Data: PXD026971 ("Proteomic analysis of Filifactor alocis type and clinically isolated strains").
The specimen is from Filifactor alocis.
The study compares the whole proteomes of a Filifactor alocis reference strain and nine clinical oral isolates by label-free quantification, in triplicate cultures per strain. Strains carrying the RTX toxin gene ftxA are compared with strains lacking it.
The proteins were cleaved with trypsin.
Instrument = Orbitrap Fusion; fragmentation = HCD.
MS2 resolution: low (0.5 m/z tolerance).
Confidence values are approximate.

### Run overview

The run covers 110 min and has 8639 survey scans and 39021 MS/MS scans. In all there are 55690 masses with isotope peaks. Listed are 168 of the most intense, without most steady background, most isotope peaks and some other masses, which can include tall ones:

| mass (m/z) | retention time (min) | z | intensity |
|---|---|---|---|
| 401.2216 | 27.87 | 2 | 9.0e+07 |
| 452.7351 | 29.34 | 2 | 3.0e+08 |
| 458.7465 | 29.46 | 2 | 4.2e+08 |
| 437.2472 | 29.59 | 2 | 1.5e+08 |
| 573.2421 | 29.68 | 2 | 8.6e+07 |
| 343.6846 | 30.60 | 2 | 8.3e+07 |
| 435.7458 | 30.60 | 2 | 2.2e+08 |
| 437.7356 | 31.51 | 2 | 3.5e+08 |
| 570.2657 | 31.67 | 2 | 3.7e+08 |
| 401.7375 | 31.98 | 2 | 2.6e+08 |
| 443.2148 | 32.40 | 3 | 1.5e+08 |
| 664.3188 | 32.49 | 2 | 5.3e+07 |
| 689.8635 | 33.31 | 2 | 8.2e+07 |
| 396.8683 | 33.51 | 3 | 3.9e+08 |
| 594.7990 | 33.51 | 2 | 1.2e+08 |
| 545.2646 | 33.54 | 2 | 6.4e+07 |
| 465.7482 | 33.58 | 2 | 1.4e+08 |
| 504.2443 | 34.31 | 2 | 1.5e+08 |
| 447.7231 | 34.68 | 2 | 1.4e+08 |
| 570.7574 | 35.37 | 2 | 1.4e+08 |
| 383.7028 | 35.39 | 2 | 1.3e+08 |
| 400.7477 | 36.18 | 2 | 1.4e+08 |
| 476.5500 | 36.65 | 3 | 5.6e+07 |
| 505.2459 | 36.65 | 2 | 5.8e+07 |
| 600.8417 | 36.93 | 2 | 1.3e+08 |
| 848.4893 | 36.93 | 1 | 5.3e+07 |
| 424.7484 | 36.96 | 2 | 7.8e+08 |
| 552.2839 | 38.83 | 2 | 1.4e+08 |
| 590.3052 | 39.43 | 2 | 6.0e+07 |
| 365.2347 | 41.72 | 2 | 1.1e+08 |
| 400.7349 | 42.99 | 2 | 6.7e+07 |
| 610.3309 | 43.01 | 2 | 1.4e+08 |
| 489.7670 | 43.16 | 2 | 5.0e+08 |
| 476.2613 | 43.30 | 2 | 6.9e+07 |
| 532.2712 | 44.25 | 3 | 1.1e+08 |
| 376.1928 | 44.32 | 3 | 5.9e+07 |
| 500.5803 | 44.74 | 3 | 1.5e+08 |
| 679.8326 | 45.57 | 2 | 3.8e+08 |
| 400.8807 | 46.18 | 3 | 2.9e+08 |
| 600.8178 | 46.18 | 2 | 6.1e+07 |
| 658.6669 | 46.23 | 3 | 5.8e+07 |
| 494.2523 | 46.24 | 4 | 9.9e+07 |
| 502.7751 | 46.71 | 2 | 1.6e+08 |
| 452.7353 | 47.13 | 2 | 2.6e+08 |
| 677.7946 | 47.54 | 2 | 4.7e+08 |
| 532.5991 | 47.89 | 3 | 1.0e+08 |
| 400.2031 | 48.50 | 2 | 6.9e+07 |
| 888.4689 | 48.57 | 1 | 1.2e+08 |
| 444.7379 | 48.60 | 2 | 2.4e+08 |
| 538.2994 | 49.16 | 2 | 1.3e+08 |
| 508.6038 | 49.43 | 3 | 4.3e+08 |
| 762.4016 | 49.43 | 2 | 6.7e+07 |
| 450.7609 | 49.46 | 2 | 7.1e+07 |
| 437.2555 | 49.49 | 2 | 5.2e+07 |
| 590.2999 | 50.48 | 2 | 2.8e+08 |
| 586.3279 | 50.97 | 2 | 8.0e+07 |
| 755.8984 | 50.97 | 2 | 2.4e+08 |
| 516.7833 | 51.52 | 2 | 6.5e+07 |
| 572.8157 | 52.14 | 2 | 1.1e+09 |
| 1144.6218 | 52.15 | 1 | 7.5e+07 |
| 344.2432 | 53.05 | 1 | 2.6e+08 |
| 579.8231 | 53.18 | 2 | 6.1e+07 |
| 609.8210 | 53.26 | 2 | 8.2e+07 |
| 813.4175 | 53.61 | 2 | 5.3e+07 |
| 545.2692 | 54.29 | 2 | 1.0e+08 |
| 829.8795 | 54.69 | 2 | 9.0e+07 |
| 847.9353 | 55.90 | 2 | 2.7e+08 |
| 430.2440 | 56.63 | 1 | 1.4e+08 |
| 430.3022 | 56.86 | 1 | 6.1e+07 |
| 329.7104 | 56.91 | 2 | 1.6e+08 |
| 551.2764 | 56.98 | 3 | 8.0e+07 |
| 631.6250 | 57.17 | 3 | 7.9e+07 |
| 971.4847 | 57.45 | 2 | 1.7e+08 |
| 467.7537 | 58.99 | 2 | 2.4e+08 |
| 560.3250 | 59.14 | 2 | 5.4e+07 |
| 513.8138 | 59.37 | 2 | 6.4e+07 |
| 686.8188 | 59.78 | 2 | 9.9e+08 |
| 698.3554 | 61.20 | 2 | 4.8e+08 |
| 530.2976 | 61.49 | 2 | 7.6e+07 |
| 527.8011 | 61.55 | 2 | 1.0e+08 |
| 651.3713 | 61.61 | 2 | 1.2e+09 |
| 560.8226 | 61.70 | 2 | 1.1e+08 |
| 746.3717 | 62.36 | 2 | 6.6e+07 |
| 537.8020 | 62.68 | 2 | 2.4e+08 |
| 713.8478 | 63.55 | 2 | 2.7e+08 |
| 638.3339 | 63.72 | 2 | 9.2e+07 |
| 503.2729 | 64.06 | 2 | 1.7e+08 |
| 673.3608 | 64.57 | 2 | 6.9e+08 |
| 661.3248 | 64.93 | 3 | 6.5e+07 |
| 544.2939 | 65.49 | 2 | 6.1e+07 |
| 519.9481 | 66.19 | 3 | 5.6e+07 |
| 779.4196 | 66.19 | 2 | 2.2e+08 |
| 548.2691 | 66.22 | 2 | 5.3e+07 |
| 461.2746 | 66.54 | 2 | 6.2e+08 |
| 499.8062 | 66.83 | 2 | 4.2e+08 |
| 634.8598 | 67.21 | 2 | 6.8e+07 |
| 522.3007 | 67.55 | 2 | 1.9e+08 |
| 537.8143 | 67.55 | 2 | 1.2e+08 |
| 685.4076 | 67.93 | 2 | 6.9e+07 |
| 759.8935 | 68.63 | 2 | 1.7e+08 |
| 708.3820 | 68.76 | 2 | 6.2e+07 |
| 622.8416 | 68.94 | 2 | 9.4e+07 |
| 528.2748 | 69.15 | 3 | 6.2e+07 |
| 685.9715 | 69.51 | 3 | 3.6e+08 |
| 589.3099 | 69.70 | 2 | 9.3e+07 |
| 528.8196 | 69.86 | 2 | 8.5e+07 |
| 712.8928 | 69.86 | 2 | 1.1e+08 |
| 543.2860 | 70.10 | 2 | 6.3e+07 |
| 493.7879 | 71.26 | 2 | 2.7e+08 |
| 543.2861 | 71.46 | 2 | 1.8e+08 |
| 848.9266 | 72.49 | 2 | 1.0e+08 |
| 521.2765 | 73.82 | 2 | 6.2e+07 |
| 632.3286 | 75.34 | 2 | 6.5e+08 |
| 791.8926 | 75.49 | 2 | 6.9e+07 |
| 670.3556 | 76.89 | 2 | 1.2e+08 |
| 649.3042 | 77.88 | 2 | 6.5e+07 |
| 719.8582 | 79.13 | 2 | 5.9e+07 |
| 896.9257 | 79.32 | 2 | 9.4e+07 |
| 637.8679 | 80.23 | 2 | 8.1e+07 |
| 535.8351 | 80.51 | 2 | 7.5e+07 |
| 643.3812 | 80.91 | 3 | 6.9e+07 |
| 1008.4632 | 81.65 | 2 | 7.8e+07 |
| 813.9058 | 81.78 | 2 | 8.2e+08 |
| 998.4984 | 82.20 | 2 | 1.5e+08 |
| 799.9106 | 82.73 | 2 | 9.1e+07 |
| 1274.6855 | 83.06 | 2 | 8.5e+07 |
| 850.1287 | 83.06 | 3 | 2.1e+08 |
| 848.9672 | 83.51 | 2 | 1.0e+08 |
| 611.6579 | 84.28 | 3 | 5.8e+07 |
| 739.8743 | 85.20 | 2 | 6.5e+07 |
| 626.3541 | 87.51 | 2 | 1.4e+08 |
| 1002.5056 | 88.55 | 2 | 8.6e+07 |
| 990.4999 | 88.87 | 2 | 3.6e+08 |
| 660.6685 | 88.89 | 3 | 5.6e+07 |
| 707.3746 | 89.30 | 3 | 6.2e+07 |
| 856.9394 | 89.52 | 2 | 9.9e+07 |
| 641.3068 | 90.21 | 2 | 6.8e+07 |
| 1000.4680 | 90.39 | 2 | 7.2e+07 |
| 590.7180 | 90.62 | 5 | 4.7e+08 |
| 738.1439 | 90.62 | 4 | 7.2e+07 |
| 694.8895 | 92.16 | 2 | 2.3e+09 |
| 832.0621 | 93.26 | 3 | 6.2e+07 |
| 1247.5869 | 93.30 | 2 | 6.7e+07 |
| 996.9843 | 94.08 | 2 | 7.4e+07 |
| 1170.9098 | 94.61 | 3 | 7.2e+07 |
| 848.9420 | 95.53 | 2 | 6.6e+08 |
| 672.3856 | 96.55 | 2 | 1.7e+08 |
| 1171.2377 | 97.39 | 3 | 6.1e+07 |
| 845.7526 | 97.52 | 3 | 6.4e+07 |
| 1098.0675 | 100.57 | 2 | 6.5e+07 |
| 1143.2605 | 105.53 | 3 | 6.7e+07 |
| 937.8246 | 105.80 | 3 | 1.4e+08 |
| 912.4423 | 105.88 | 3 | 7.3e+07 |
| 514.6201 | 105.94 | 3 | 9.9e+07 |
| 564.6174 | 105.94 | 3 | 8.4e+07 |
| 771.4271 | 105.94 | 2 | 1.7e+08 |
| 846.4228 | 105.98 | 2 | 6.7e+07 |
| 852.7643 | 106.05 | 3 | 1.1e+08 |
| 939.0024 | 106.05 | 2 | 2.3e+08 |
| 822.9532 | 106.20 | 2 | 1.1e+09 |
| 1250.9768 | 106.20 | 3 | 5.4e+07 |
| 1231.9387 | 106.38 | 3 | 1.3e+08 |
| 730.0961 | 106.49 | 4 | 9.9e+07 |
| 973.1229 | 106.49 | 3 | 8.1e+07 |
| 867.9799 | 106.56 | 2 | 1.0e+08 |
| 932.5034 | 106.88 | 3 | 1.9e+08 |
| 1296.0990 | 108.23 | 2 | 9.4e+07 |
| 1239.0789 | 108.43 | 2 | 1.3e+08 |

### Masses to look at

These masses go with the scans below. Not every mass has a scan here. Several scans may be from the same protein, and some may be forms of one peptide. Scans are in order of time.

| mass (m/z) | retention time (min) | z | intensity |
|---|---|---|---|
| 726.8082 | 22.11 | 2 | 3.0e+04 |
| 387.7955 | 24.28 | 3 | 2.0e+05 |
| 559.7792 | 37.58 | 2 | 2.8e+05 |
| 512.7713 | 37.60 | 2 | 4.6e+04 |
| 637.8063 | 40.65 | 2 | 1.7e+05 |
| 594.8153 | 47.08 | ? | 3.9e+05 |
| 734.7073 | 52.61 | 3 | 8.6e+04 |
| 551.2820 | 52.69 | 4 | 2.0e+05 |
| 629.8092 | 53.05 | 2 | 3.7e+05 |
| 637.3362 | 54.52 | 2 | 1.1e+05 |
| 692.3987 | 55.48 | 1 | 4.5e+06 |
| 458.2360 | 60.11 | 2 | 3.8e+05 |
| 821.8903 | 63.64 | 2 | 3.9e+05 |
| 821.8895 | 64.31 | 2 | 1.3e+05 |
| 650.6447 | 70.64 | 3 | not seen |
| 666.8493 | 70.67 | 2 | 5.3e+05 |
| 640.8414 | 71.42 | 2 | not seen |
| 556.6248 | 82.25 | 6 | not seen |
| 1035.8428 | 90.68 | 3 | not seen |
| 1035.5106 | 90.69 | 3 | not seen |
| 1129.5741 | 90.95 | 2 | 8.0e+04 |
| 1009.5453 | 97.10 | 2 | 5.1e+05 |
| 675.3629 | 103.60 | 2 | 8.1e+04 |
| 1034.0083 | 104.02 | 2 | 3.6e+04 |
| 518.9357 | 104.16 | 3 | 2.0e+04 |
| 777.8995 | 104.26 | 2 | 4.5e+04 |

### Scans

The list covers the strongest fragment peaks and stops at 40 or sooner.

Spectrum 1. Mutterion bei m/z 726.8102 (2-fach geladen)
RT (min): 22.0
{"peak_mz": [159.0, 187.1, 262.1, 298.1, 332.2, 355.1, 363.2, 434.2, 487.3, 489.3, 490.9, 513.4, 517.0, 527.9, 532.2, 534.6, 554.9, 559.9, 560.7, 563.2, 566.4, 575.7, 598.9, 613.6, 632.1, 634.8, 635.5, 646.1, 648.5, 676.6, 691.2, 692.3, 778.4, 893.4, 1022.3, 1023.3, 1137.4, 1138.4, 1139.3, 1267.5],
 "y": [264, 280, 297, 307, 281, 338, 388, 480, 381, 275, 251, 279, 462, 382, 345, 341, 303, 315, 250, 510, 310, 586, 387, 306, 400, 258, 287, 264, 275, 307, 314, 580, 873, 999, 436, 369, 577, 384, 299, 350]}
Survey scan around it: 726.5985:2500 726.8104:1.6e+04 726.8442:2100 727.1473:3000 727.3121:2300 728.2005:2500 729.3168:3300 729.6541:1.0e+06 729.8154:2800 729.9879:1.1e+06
Ion assignments: [(159.0, "a2+"), (187.1, "b2+"), (262.1, "y2+"), (298.1, "b3-H2O+"), (363.2, "y3+"), (434.2, "y4+"), (532.2, "a5+"), (563.2, "y5+"), (691.2, "y6+"), (778.4, "y7+"), (893.4, "y8+"), (1022.3, "y9+"), (1137.4, "y10+"), (1138.4, "y10+ isotope")]
Top candidate: VSEDEDSQEATSR - very high
Source protein: NlpC/P60 family protein (HMPREF0389_00403, D6GS47)

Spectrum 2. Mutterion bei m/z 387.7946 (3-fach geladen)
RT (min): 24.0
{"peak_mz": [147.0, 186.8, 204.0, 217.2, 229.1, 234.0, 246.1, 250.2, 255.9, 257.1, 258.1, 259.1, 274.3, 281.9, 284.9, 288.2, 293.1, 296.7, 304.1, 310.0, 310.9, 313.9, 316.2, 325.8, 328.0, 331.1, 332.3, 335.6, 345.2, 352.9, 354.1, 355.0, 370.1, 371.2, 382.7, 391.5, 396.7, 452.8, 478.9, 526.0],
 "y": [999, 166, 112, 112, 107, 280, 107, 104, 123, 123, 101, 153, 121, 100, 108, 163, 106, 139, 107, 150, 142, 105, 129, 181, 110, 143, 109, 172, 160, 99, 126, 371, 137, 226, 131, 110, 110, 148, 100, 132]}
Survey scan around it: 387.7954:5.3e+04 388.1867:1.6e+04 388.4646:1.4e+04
Ion assignments: no ion series assigned
Top candidate: unknown

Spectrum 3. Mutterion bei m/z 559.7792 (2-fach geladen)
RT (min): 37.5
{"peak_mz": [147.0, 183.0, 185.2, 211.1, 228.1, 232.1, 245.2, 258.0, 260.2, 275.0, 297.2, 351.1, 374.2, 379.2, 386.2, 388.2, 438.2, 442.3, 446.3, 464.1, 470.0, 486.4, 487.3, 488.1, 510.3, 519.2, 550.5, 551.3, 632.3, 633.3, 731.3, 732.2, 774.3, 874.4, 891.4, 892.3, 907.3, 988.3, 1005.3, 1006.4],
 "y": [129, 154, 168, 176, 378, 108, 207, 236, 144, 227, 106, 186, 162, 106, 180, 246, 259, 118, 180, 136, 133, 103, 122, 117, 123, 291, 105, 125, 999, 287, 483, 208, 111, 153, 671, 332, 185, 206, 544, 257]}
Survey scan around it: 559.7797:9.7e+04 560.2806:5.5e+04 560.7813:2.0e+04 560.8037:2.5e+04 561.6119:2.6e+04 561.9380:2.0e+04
Ion assignments: [(147.0, "y1+"), (211.1, "b2-NH3+"), (228.1, "b2+"), (258.0, "y2-NH3+"), (260.2, "y4++"), (275.0, "y2+"), (386.2, "y3-H2O+"), (388.2, "b3+"), (446.3, "y7++"), (487.3, "b4+"), (519.2, "y4+"), (550.5, "precursor-H2O++"), (632.3, "y5+"), (633.3, "y5+ isotope"), (731.3, "y6+"), (732.2, "y6+ isotope"), (874.4, "y7-NH3+"), (891.4, "y7+"), (892.3, "y7+ isotope"), (988.3, "y8-NH3+"), (1005.3, "y8+"), (1006.4, "y8+ isotope")]
Top candidate: INC[+57.0215]VLDEQK - very high
Source protein: Phosphate acyltransferase (plsX, D6GPT6)

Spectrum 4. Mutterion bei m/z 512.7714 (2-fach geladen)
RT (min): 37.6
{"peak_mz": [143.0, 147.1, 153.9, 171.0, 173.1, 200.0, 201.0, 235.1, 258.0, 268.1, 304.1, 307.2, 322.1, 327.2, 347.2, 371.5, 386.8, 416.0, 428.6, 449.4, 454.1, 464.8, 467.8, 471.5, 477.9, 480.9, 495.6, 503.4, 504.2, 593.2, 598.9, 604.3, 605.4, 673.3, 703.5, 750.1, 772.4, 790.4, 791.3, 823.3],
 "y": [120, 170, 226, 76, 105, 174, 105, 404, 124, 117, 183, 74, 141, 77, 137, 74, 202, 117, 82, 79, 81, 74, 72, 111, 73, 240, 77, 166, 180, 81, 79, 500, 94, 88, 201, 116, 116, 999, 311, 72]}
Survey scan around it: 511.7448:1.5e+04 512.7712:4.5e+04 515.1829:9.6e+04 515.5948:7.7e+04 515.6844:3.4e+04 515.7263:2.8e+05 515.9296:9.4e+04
Ion assignments: [(147.1, "y1+"), (235.1, "b2+"), (304.1, "b3-H2O+"), (322.1, "b3+"), (347.2, "y3+"), (503.4, "y5+"), (604.3, "y6+"), (605.4, "y6+ isotope"), (703.5, "y7+"), (772.4, "y8-H2O+"), (790.4, "y8+"), (791.3, "y8+ isotope")]
Top candidate: SM[+15.9949]SVTGVSIK - very high
Source protein: NlpC/P60 family protein (HMPREF0389_00403, D6GS47)

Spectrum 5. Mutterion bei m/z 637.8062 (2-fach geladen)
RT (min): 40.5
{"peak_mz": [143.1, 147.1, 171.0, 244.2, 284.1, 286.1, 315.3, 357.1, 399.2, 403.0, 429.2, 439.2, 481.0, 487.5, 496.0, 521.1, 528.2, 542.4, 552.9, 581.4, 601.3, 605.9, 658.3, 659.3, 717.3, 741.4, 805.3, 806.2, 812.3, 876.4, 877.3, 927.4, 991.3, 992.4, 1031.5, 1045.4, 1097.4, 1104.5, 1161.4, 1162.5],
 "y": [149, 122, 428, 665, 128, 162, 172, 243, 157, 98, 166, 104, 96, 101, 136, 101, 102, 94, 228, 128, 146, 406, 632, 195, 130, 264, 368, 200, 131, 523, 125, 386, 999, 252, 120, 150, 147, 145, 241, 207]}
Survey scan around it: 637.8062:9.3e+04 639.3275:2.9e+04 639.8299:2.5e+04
Ion assignments: [(143.1, "a2+"), (147.1, "y1+"), (171.0, "b2+"), (244.2, "y2+"), (284.1, "b3+"), (315.3, "y3+"), (399.2, "b4+"), (429.2, "y4+"), (439.2, "y9++"), (552.9, "y11++"), (581.4, "y12++"), (601.3, "y6+"), (658.3, "y7+"), (659.3, "y7+ isotope"), (805.3, "y8+"), (806.2, "y8+ isotope"), (876.4, "y9+"), (877.3, "y9+ isotope"), (991.3, "y10+"), (992.4, "y10+ isotope"), (1031.5, "b11+"), (1104.5, "y11+"), (1161.4, "y12+"), (1162.5, "y12+ isotope")]
Top candidate: IGIDAM[+15.9949]GGDNAPK - very high
Source protein: Phosphate acyltransferase (plsX, D6GPT6)

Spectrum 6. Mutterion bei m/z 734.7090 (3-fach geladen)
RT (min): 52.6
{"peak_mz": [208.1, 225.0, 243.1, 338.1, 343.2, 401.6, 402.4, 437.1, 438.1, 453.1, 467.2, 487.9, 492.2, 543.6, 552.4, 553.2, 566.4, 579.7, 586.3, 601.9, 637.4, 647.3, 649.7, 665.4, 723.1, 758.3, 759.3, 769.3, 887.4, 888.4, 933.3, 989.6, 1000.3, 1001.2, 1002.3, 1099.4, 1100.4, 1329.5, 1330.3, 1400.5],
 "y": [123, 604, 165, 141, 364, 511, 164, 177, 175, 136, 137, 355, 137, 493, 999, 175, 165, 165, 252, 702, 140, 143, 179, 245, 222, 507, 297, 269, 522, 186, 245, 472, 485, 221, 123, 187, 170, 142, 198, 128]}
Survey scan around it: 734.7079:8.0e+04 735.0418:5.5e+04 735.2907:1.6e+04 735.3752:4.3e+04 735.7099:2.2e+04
Ion assignments: [(208.1, "b2-NH3+"), (225.0, "b2+"), (338.1, "b3+"), (343.2, "y3+"), (401.6, "b7++ or b11+++"), (437.1, "b8++"), (467.2, "b4+"), (487.9, "b9++"), (552.4, "b10++"), (566.4, "b5+"), (586.3, "y5+"), (601.9, "b11++"), (637.4, "a6+"), (647.3, "b6-H2O+"), (665.4, "b6+"), (723.1, "b13++"), (758.3, "y7+"), (759.3, "y7+ isotope"), (769.3, "y14++"), (887.4, "y8+"), (888.4, "y8+ isotope"), (933.3, "y17++"), (989.6, "y18++"), (1000.3, "y9+"), (1001.2, "y9+ isotope"), (1099.4, "y10+"), (1329.5, "y12+"), (1400.5, "y13+")]
Top candidate: SHIEVVHATEVIEGDDQPVK - very high
Source protein: Phosphate acyltransferase (plsX, D6GPT6)

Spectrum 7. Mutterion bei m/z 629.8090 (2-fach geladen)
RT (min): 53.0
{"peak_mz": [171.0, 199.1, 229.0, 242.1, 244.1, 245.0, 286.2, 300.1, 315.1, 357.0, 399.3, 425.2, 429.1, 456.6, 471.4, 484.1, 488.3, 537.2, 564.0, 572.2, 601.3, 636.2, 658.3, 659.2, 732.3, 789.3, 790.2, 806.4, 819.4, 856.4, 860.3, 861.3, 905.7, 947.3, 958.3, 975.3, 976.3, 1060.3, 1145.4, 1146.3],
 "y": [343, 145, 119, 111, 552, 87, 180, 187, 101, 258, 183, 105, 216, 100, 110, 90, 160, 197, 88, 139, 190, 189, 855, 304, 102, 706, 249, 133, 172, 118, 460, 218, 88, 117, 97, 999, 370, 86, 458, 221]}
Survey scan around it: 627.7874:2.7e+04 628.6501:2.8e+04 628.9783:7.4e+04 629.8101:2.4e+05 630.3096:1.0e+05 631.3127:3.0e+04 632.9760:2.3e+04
Against scan 5, this peptide measures about 15.99 Da lighter. Shared peaks include that scan's b2+, b4+, y2+, y3+, y4+ and y7+. Moved by the same mass: that scan's y8+ to 789.3, y9+ to 860.3, y10+ to 975.3, y12+ to 1145.4.
Ion assignments: [(171.0, "b2+"), (244.1, "y2+"), (315.1, "y3+"), (399.3, "b4+"), (429.1, "y4+"), (488.3, "y10++"), (601.3, "y6+ or b6+"), (658.3, "y7+"), (659.2, "y7+ isotope"), (789.3, "y8+"), (790.2, "y8+ isotope"), (860.3, "y9+"), (861.3, "y9+ isotope"), (958.3, "y10-NH3+"), (975.3, "y10+"), (976.3, "y10+ isotope"), (1145.4, "y12+"), (1146.3, "y12+ isotope")]
Top candidate: IGIDAMGGDNAPK - very high
Source protein: Phosphate acyltransferase (plsX, D6GPT6)

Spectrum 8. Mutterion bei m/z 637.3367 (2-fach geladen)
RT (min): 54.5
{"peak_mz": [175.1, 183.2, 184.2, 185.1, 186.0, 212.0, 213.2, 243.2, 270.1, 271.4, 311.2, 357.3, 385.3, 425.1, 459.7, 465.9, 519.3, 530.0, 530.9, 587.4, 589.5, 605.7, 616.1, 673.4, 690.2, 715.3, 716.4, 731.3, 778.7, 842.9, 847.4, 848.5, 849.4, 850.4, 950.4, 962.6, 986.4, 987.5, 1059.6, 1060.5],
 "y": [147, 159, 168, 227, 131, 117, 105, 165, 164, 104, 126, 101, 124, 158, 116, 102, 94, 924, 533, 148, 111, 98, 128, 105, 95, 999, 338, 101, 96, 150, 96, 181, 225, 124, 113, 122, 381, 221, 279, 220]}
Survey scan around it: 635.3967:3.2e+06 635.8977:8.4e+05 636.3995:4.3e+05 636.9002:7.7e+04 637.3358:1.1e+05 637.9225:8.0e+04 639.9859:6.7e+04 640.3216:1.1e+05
Ion assignments: no ion series assigned
Top candidate: no peptide assigned

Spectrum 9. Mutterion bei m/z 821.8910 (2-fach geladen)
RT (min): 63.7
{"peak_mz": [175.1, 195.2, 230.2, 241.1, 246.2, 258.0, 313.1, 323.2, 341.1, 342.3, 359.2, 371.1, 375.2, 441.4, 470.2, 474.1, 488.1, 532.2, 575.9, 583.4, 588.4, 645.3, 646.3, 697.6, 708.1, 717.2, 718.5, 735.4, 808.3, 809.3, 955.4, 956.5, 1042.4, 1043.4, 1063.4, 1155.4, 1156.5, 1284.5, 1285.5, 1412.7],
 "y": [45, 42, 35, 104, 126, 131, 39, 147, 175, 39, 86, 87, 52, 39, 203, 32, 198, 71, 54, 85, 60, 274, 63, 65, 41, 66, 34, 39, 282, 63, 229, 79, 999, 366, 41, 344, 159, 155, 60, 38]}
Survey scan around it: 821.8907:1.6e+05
Ion assignments: [(175.1, "y1+"), (246.2, "y2+"), (341.1, "b3-H2O+"), (359.2, "b3+"), (375.2, "y3+"), (470.2, "b4-H2O+"), (474.1, "y4+"), (488.1, "b4+"), (583.4, "b5-H2O+"), (588.4, "y5+"), (645.3, "y6+"), (646.3, "y6+ isotope"), (808.3, "y7+"), (809.3, "y7+ isotope"), (955.4, "y8+"), (956.5, "y8+ isotope"), (1042.4, "y9+"), (1043.4, "y9+ isotope"), (1155.4, "y10+"), (1156.5, "y10+ isotope"), (1284.5, "y11+"), (1285.5, "y11+ isotope"), (1412.7, "y12+")]
Top candidate: ETQEISFYGNVEAR - very high
Source protein: Phosphate acyltransferase (plsX, D6GPT6)

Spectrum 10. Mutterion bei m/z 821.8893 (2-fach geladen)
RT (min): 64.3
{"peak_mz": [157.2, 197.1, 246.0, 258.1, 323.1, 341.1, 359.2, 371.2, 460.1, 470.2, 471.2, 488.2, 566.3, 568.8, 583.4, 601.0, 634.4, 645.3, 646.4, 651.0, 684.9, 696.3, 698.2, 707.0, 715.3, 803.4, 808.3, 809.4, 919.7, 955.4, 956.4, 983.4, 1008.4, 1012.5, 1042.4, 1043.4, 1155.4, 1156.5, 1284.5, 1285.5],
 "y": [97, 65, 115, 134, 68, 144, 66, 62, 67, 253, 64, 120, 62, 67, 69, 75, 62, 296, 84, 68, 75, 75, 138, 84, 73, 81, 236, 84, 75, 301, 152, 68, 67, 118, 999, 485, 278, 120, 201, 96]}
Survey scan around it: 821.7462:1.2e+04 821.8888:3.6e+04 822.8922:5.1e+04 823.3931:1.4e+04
Same precursor as scan 9. The peaks in common include that scan's b4+, y2+, y6+, y7+, y8+, y9+, y10+ and y11+.
Ion assignments: [(157.2, "y1-H2O+"), (246.0, "y2+"), (341.1, "b3-H2O+"), (359.2, "b3+"), (460.1, "a4+"), (470.2, "b4-H2O+"), (488.2, "b4+"), (645.3, "y6+"), (646.4, "y6+ isotope"), (707.0, "y12++"), (808.3, "y7+"), (809.4, "y7+ isotope"), (955.4, "y8+"), (956.4, "y8+ isotope"), (1042.4, "y9+"), (1043.4, "y9+ isotope"), (1155.4, "y10+"), (1156.5, "y10+ isotope"), (1284.5, "y11+"), (1285.5, "y11+ isotope")]
Top candidate: ETQEISFYGNVEAR - very high
Source protein: Phosphate acyltransferase (plsX, D6GPT6)

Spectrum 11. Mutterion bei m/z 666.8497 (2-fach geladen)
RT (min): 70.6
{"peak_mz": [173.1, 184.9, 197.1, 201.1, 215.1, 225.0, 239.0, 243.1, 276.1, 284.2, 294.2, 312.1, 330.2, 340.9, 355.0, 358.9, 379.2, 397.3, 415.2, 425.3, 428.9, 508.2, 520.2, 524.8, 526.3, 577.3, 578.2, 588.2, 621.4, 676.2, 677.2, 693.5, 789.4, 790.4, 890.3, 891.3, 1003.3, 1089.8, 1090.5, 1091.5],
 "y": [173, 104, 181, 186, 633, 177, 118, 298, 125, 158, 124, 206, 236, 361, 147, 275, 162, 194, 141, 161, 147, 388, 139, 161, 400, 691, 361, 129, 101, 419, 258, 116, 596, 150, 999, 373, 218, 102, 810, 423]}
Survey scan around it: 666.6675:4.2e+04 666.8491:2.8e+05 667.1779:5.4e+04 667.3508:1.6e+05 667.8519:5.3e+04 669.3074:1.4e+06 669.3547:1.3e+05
Ion assignments: [(215.1, "a2+"), (225.0, "b2-H2O+"), (243.1, "b2+"), (276.1, "y2+"), (312.1, "b3-H2O+"), (330.2, "b3+"), (415.2, "a4+"), (425.3, "b4-H2O+"), (520.2, "y4+"), (526.3, "b5-H2O+"), (577.3, "y5+"), (676.2, "y6+"), (789.4, "y7+"), (790.4, "y7+ isotope"), (890.3, "y8+"), (891.3, "y8+ isotope"), (1003.3, "y9+"), (1090.5, "y10+"), (1091.5, "y10+ isotope")]
Top candidate: ELSLTLVGDEEK - very high
Source protein: Phosphate acyltransferase (plsX, D6GPT6)

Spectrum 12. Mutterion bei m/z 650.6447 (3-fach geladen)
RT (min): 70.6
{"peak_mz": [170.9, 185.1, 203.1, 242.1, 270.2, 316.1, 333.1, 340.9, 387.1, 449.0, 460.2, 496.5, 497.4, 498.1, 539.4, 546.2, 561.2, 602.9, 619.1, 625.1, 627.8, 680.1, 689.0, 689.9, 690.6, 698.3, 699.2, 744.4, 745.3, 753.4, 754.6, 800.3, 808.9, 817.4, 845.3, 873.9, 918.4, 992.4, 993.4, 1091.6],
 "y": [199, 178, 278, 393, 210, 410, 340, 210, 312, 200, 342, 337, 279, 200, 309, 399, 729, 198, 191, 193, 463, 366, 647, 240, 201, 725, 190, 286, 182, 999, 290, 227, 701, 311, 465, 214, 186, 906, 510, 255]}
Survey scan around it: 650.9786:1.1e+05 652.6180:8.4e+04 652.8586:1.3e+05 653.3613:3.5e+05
Ion assignments: [(185.1, "b2-H2O+"), (203.1, "b2+"), (316.1, "b3+"), (460.2, "y5+"), (546.2, "y10++"), (561.2, "y6+"), (602.9, "y11++"), (689.0, "y13++"), (698.3, "y7+"), (699.2, "y7+ isotope"), (744.4, "y14-H2O++"), (753.4, "y14++"), (817.4, "y15++"), (845.3, "y8+"), (873.9, "y16++"), (992.4, "y9+"), (993.4, "y9+ isotope"), (1091.6, "y10+")]
Top candidate: SDLQEGDLVFFHTGGGNR with an M+1 precursor - very high
Source protein: NlpC/P60 family protein (HMPREF0389_00403, D6GS47)

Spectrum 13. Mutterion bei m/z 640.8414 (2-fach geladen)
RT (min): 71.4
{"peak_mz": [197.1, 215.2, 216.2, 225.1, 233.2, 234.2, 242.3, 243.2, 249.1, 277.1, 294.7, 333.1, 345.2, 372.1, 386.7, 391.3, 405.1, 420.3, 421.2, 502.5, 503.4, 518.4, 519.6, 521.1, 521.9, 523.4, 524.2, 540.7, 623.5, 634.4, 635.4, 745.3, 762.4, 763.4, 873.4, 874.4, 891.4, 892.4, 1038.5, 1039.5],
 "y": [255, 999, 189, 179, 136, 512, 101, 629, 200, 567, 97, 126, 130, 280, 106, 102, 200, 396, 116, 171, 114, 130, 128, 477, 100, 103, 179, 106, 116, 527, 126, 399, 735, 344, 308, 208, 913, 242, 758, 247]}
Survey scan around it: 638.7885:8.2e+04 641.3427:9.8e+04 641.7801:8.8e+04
Ion assignments: [(215.2, "a2+"), (225.1, "b2-H2O+"), (234.2, "y2+"), (243.2, "b2+"), (333.1, "y3+"), (372.1, "b3-H2O+"), (420.3, "y4+"), (421.2, "y4+ isotope"), (634.4, "y6+"), (635.4, "y6+ isotope"), (762.4, "y7+"), (763.4, "y7+ isotope"), (891.4, "y8+"), (892.4, "y8+ isotope"), (1038.5, "y9+"), (1039.5, "y9+ isotope")]
Top candidate: ELFEQLTSVSK - very high
Source protein: Holliday junction branch migration complex subunit RuvA (ruvA, D6GTP8)

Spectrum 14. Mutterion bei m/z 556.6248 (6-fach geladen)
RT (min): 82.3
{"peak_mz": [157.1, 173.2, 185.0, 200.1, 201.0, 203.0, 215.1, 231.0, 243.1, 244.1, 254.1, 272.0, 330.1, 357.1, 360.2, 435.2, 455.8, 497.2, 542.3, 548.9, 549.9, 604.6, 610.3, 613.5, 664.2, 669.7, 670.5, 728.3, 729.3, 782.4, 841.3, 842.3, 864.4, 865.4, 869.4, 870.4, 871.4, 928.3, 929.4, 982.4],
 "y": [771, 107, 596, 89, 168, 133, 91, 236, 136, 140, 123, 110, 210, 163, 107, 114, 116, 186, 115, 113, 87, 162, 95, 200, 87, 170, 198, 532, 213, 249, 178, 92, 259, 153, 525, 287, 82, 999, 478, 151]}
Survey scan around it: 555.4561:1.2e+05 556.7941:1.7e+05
Ion assignments: no ion series assigned
Top candidate: no confident match

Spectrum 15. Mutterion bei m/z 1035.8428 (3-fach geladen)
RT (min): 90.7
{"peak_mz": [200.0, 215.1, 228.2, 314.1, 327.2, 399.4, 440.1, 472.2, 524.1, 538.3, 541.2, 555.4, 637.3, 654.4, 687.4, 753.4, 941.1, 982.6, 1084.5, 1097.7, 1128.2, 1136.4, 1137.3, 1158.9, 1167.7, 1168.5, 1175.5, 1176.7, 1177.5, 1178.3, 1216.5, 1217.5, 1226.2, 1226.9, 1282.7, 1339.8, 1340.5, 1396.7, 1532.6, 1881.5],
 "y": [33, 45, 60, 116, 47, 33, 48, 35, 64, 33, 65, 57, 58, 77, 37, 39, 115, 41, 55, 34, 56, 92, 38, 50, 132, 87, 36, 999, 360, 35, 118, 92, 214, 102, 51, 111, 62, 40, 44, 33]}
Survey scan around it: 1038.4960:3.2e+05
Ion assignments: [(215.1, "b2+"), (314.1, "b3+"), (399.4, "a4+"), (524.1, "b5-NH3+"), (541.2, "b5+"), (637.3, "b6-NH3+"), (654.4, "b6+"), (687.4, "y6+"), (753.4, "b7+"), (941.1, "y16++"), (1084.5, "y19++"), (1128.2, "y20++"), (1167.7, "y21-H2O++"), (1176.7, "y21++"), (1216.5, "y11+"), (1217.5, "y11+ isotope"), (1226.2, "y22++"), (1282.7, "y23++"), (1339.8, "y24++")]
Top candidate: VDVINLVPSGTEPHDWEPSTEDIANLEK with an M+1 precursor - high
Source protein: ABC transporter, substrate-binding protein (HMPREF0389_00054, D6GR50)

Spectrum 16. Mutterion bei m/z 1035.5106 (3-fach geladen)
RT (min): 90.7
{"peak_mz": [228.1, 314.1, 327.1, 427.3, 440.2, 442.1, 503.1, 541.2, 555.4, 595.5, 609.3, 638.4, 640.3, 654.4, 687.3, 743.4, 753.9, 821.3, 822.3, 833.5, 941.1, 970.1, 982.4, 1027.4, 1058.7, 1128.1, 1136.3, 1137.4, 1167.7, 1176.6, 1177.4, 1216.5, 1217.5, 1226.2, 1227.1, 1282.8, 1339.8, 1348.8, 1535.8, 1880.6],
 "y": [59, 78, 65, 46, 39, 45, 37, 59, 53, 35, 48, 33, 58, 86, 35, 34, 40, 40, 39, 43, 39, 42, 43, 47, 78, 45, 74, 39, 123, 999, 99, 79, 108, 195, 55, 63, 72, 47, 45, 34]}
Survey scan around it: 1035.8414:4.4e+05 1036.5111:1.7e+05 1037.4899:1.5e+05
Ion assignments: [(314.1, "b3+"), (427.3, "b4+"), (503.1, "y4+"), (541.2, "b5+"), (595.5, "y15+++"), (654.4, "b6+"), (687.3, "y6+"), (833.5, "b8-NH3+"), (941.1, "y16++"), (1128.1, "y20++"), (1167.7, "y21-H2O++"), (1176.6, "y21++"), (1216.5, "y11+"), (1217.5, "y22-NH3++ or y22-H2O++"), (1226.2, "y22++"), (1282.8, "y23++"), (1339.8, "y24++")]
Top candidate: VDVINLVPSGTEPHDWEPSTEDIANLEK - high
Source protein: ABC transporter, substrate-binding protein (HMPREF0389_00054, D6GR50)

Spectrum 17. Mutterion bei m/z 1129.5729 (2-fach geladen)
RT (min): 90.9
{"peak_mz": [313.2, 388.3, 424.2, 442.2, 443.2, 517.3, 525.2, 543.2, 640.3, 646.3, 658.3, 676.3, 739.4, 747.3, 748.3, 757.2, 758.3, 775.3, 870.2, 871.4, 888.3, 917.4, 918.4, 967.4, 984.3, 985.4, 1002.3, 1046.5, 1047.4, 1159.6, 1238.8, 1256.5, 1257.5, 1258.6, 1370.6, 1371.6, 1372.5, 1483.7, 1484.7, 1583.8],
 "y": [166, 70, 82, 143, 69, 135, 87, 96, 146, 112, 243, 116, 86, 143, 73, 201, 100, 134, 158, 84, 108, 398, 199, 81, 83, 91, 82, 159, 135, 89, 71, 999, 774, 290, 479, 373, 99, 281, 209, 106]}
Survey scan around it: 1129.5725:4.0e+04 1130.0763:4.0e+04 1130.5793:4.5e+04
Ion assignments: [(388.3, "y3+"), (442.2, "b5-H2O+"), (517.3, "y4+"), (543.2, "b6-H2O+"), (646.3, "y5+"), (658.3, "b7-H2O+"), (676.3, "b7+"), (747.3, "y6+"), (748.3, "y6+ isotope"), (757.2, "b8-H2O+"), (758.3, "b8-H2O+ isotope"), (775.3, "b8+"), (870.2, "b9-H2O+"), (871.4, "b9-H2O+ isotope"), (888.3, "b9+"), (917.4, "y8+"), (918.4, "y8+ isotope"), (984.3, "b10-H2O+"), (985.4, "b10-NH3+"), (1002.3, "b10+"), (1046.5, "y9+"), (1047.4, "y9+ isotope"), (1159.6, "y10+"), (1238.8, "y11-H2O+"), (1256.5, "y11+"), (1257.5, "y11+ isotope"), (1370.6, "y12+"), (1371.6, "y12+ isotope"), (1483.7, "y13+"), (1484.7, "y13+ isotope")]
Top candidate: ETGATTDVLNPIEGLTEEQLK - very high
Source protein: ABC transporter, substrate-binding protein (HMPREF0389_00054, D6GR50)

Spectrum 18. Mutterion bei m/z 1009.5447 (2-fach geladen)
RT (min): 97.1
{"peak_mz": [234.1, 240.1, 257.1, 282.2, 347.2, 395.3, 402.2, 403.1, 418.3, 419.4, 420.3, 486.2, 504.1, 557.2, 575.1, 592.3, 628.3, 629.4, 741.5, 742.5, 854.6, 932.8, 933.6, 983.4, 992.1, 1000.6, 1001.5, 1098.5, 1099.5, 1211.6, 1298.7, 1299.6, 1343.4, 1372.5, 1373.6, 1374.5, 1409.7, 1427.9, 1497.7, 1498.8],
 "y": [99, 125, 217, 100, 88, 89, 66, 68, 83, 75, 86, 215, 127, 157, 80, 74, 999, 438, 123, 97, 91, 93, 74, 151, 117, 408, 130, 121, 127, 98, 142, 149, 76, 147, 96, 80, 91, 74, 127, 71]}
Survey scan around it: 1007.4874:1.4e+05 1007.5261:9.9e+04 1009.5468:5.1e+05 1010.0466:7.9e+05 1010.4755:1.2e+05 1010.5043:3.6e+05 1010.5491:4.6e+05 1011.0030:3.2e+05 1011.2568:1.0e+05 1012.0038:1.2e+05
Ion assignments: [(234.1, "y2+"), (240.1, "b2-NH3+"), (257.1, "b2+"), (347.2, "y3+"), (402.2, "b3-H2O+"), (403.1, "b3-NH3+"), (418.3, "y4+"), (420.3, "b3+"), (504.1, "b4-NH3+"), (575.1, "b5-NH3+"), (592.3, "b5+"), (628.3, "y6+"), (629.4, "y6+ isotope"), (741.5, "y7+"), (854.6, "y8+"), (983.4, "y9+"), (1000.6, "precursor-H2O++"), (1098.5, "y10+"), (1211.6, "y11+"), (1298.7, "y12+"), (1372.5, "b12-H2O+"), (1409.7, "y13-NH3+"), (1497.7, "y14+"), (1498.8, "y14+ isotope")]
Top candidate: QQYTAQSLDELIPLALSK - very high
Source protein: Holliday junction branch migration complex subunit RuvA (ruvA, D6GTP8)

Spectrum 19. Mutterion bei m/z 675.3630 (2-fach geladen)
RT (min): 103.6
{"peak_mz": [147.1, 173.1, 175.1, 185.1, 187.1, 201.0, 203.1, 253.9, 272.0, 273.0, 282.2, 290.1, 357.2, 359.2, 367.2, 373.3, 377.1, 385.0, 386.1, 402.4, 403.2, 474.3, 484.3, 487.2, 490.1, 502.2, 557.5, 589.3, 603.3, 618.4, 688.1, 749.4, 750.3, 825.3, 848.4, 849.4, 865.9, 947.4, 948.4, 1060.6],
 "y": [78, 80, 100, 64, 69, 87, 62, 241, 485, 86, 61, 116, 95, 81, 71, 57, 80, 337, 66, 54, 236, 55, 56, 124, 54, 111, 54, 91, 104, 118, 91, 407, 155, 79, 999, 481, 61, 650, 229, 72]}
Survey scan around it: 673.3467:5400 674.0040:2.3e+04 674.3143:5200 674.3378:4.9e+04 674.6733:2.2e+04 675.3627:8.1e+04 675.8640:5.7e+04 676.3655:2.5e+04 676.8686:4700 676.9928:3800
Ion assignments: [(147.1, "y1+"), (175.1, "a2+"), (185.1, "b2-H2O+"), (203.1, "b2+"), (272.0, "b3-H2O+"), (290.1, "b3+"), (373.3, "y3+"), (385.0, "b4-H2O+"), (386.1, "b4-H2O+ isotope"), (403.2, "b4+"), (484.3, "b5-H2O+"), (487.2, "y4+"), (502.2, "b5+"), (618.4, "y5+"), (749.4, "y6+"), (750.3, "y6+ isotope"), (848.4, "y7+"), (849.4, "y7+ isotope"), (947.4, "y8+"), (948.4, "y8+ isotope"), (1060.6, "y9+")]
Top candidate: DSSLVVMMNLLK - very high
Source protein: Phosphate acyltransferase (plsX, D6GPT6)

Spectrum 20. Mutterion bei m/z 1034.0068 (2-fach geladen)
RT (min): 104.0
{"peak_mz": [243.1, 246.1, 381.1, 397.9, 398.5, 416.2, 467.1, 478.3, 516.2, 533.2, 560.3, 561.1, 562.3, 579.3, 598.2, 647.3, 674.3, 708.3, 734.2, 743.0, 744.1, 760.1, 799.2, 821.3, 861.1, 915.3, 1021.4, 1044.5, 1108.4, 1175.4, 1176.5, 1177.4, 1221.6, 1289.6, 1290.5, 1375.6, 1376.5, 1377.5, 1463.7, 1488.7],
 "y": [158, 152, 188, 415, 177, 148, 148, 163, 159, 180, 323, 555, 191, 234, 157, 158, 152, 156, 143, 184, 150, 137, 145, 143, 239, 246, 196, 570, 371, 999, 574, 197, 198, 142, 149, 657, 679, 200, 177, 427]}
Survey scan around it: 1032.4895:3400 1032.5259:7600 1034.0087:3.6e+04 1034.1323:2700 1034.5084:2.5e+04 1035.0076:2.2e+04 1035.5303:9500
Ion assignments: [(246.1, "y2+"), (397.9, "b4-H2O+"), (416.2, "b4+"), (560.3, "y5+"), (561.1, "b5-H2O+"), (562.3, "b5-H2O+ isotope"), (579.3, "b5+ or y10-H2O++"), (674.3, "b6-H2O+"), (915.3, "y8+"), (1044.5, "y9+"), (1175.4, "y10+"), (1176.5, "y10+ isotope"), (1375.6, "y12+"), (1376.5, "b12-H2O+"), (1377.5, "b12-H2O+ isotope"), (1488.7, "y13+")]
Top candidate: EGNDYISIMEQNLNSIVK - high
Source protein: ABC transporter, substrate-binding protein (HMPREF0389_00054, D6GR50)

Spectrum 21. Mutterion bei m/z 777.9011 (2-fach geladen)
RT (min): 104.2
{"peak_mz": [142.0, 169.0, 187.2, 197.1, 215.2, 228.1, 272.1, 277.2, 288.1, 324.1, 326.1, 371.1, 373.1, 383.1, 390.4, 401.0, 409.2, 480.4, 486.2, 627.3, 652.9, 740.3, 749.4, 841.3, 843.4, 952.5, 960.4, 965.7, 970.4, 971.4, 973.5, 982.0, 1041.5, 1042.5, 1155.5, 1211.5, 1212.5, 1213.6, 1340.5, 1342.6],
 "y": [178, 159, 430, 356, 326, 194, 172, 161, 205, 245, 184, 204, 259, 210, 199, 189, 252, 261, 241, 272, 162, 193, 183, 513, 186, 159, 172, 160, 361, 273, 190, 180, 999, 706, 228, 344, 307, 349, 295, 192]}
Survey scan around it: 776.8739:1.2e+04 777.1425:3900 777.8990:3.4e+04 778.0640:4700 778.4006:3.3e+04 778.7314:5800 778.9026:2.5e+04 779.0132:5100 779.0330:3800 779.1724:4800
Ion assignments: [(187.2, "a2+"), (197.1, "b2-H2O+"), (215.2, "b2+"), (326.1, "b3-H2O+"), (373.1, "a4+"), (383.1, "b4-H2O+"), (401.0, "b4+"), (409.2, "y3+"), (480.4, "y4+"), (486.2, "a5+ or y8++"), (627.3, "y5+"), (740.3, "y6+"), (841.3, "y7+"), (952.5, "y8-H2O+"), (970.4, "y8+"), (971.4, "y8+ isotope"), (1041.5, "y9+"), (1042.5, "y9+ isotope"), (1211.5, "y11+"), (1212.5, "y11+ isotope"), (1340.5, "y12+")]
Top candidate: LTEGLAETIFAMMK - very high
Source protein: Phosphate acyltransferase (plsX, D6GPT6)

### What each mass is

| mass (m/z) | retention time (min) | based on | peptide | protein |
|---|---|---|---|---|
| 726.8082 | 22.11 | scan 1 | VSEDEDSQEATSR | NlpC/P60 family protein (D6GS47) |
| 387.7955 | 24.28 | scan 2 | unknown | - |
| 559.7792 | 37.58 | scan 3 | INC[+57.0215]VLDEQK | plsX |
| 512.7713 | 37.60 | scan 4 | SM[+15.9949]SVTGVSIK | NlpC/P60 family protein (D6GS47) |
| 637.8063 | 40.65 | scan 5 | IGIDAM[+15.9949]GGDNAPK | plsX |
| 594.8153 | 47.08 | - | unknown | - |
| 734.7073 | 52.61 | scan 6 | SHIEVVHATEVIEGDDQPVK | plsX |
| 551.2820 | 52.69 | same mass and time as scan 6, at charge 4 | SHIEVVHATEVIEGDDQPVK | plsX |
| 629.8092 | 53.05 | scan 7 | IGIDAMGGDNAPK | plsX |
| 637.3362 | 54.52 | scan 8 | unknown | - |
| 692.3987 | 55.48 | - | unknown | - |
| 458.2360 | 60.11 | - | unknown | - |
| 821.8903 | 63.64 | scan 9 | ETQEISFYGNVEAR | plsX |
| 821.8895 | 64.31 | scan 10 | ETQEISFYGNVEAR | plsX |
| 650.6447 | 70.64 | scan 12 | SDLQEGDLVFFHTGGGNR with an M+1 precursor | NlpC/P60 family protein (D6GS47) |
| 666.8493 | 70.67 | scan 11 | ELSLTLVGDEEK | plsX |
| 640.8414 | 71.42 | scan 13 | ELFEQLTSVSK | ruvA |
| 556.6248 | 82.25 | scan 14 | unknown | - |
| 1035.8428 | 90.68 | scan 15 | VDVINLVPSGTEPHDWEPSTEDIANLEK with an M+1 precursor | ABC transporter, substrate-binding protein (D6GR50) |
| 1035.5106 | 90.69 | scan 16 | VDVINLVPSGTEPHDWEPSTEDIANLEK | ABC transporter, substrate-binding protein (D6GR50) |
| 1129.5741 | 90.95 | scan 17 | ETGATTDVLNPIEGLTEEQLK | ABC transporter, substrate-binding protein (D6GR50) |
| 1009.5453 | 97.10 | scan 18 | QQYTAQSLDELIPLALSK | ruvA |
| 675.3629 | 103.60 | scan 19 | DSSLVVMMNLLK | plsX |
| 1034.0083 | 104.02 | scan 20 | EGNDYISIMEQNLNSIVK | ABC transporter, substrate-binding protein (D6GR50) |
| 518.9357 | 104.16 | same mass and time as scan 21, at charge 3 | LTEGLAETIFAMMK | plsX |
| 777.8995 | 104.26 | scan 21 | LTEGLAETIFAMMK | plsX |

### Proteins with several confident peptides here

- Scans 1, 4 and 12: 3 peptides of NlpC/P60 family protein (HMPREF0389_00403, D6GS47). These scans cover residues 101-113, 175-184 and 186-203 of its 249 residues.
- Scans 3, 5, 6, 7, 9, 10, 11, 19 and 21: 7 peptides of Phosphate acyltransferase (plsX, D6GPT6). These scans cover residues 4-16, 31-51, 55-74, 81-92, 200-213 and 236-249 of its 329 residues.
- Scans 13 and 18: 2 peptides of Holliday junction branch migration complex subunit RuvA (ruvA, D6GTP8). These scans cover residues 69-79 and 177-194 of its 198 residues.
- Scans 15, 16, 17 and 20: 3 peptides of ABC transporter, substrate-binding protein (HMPREF0389_00054, D6GR50). These scans cover residues 62-89 and 294-332 of its 335 residues.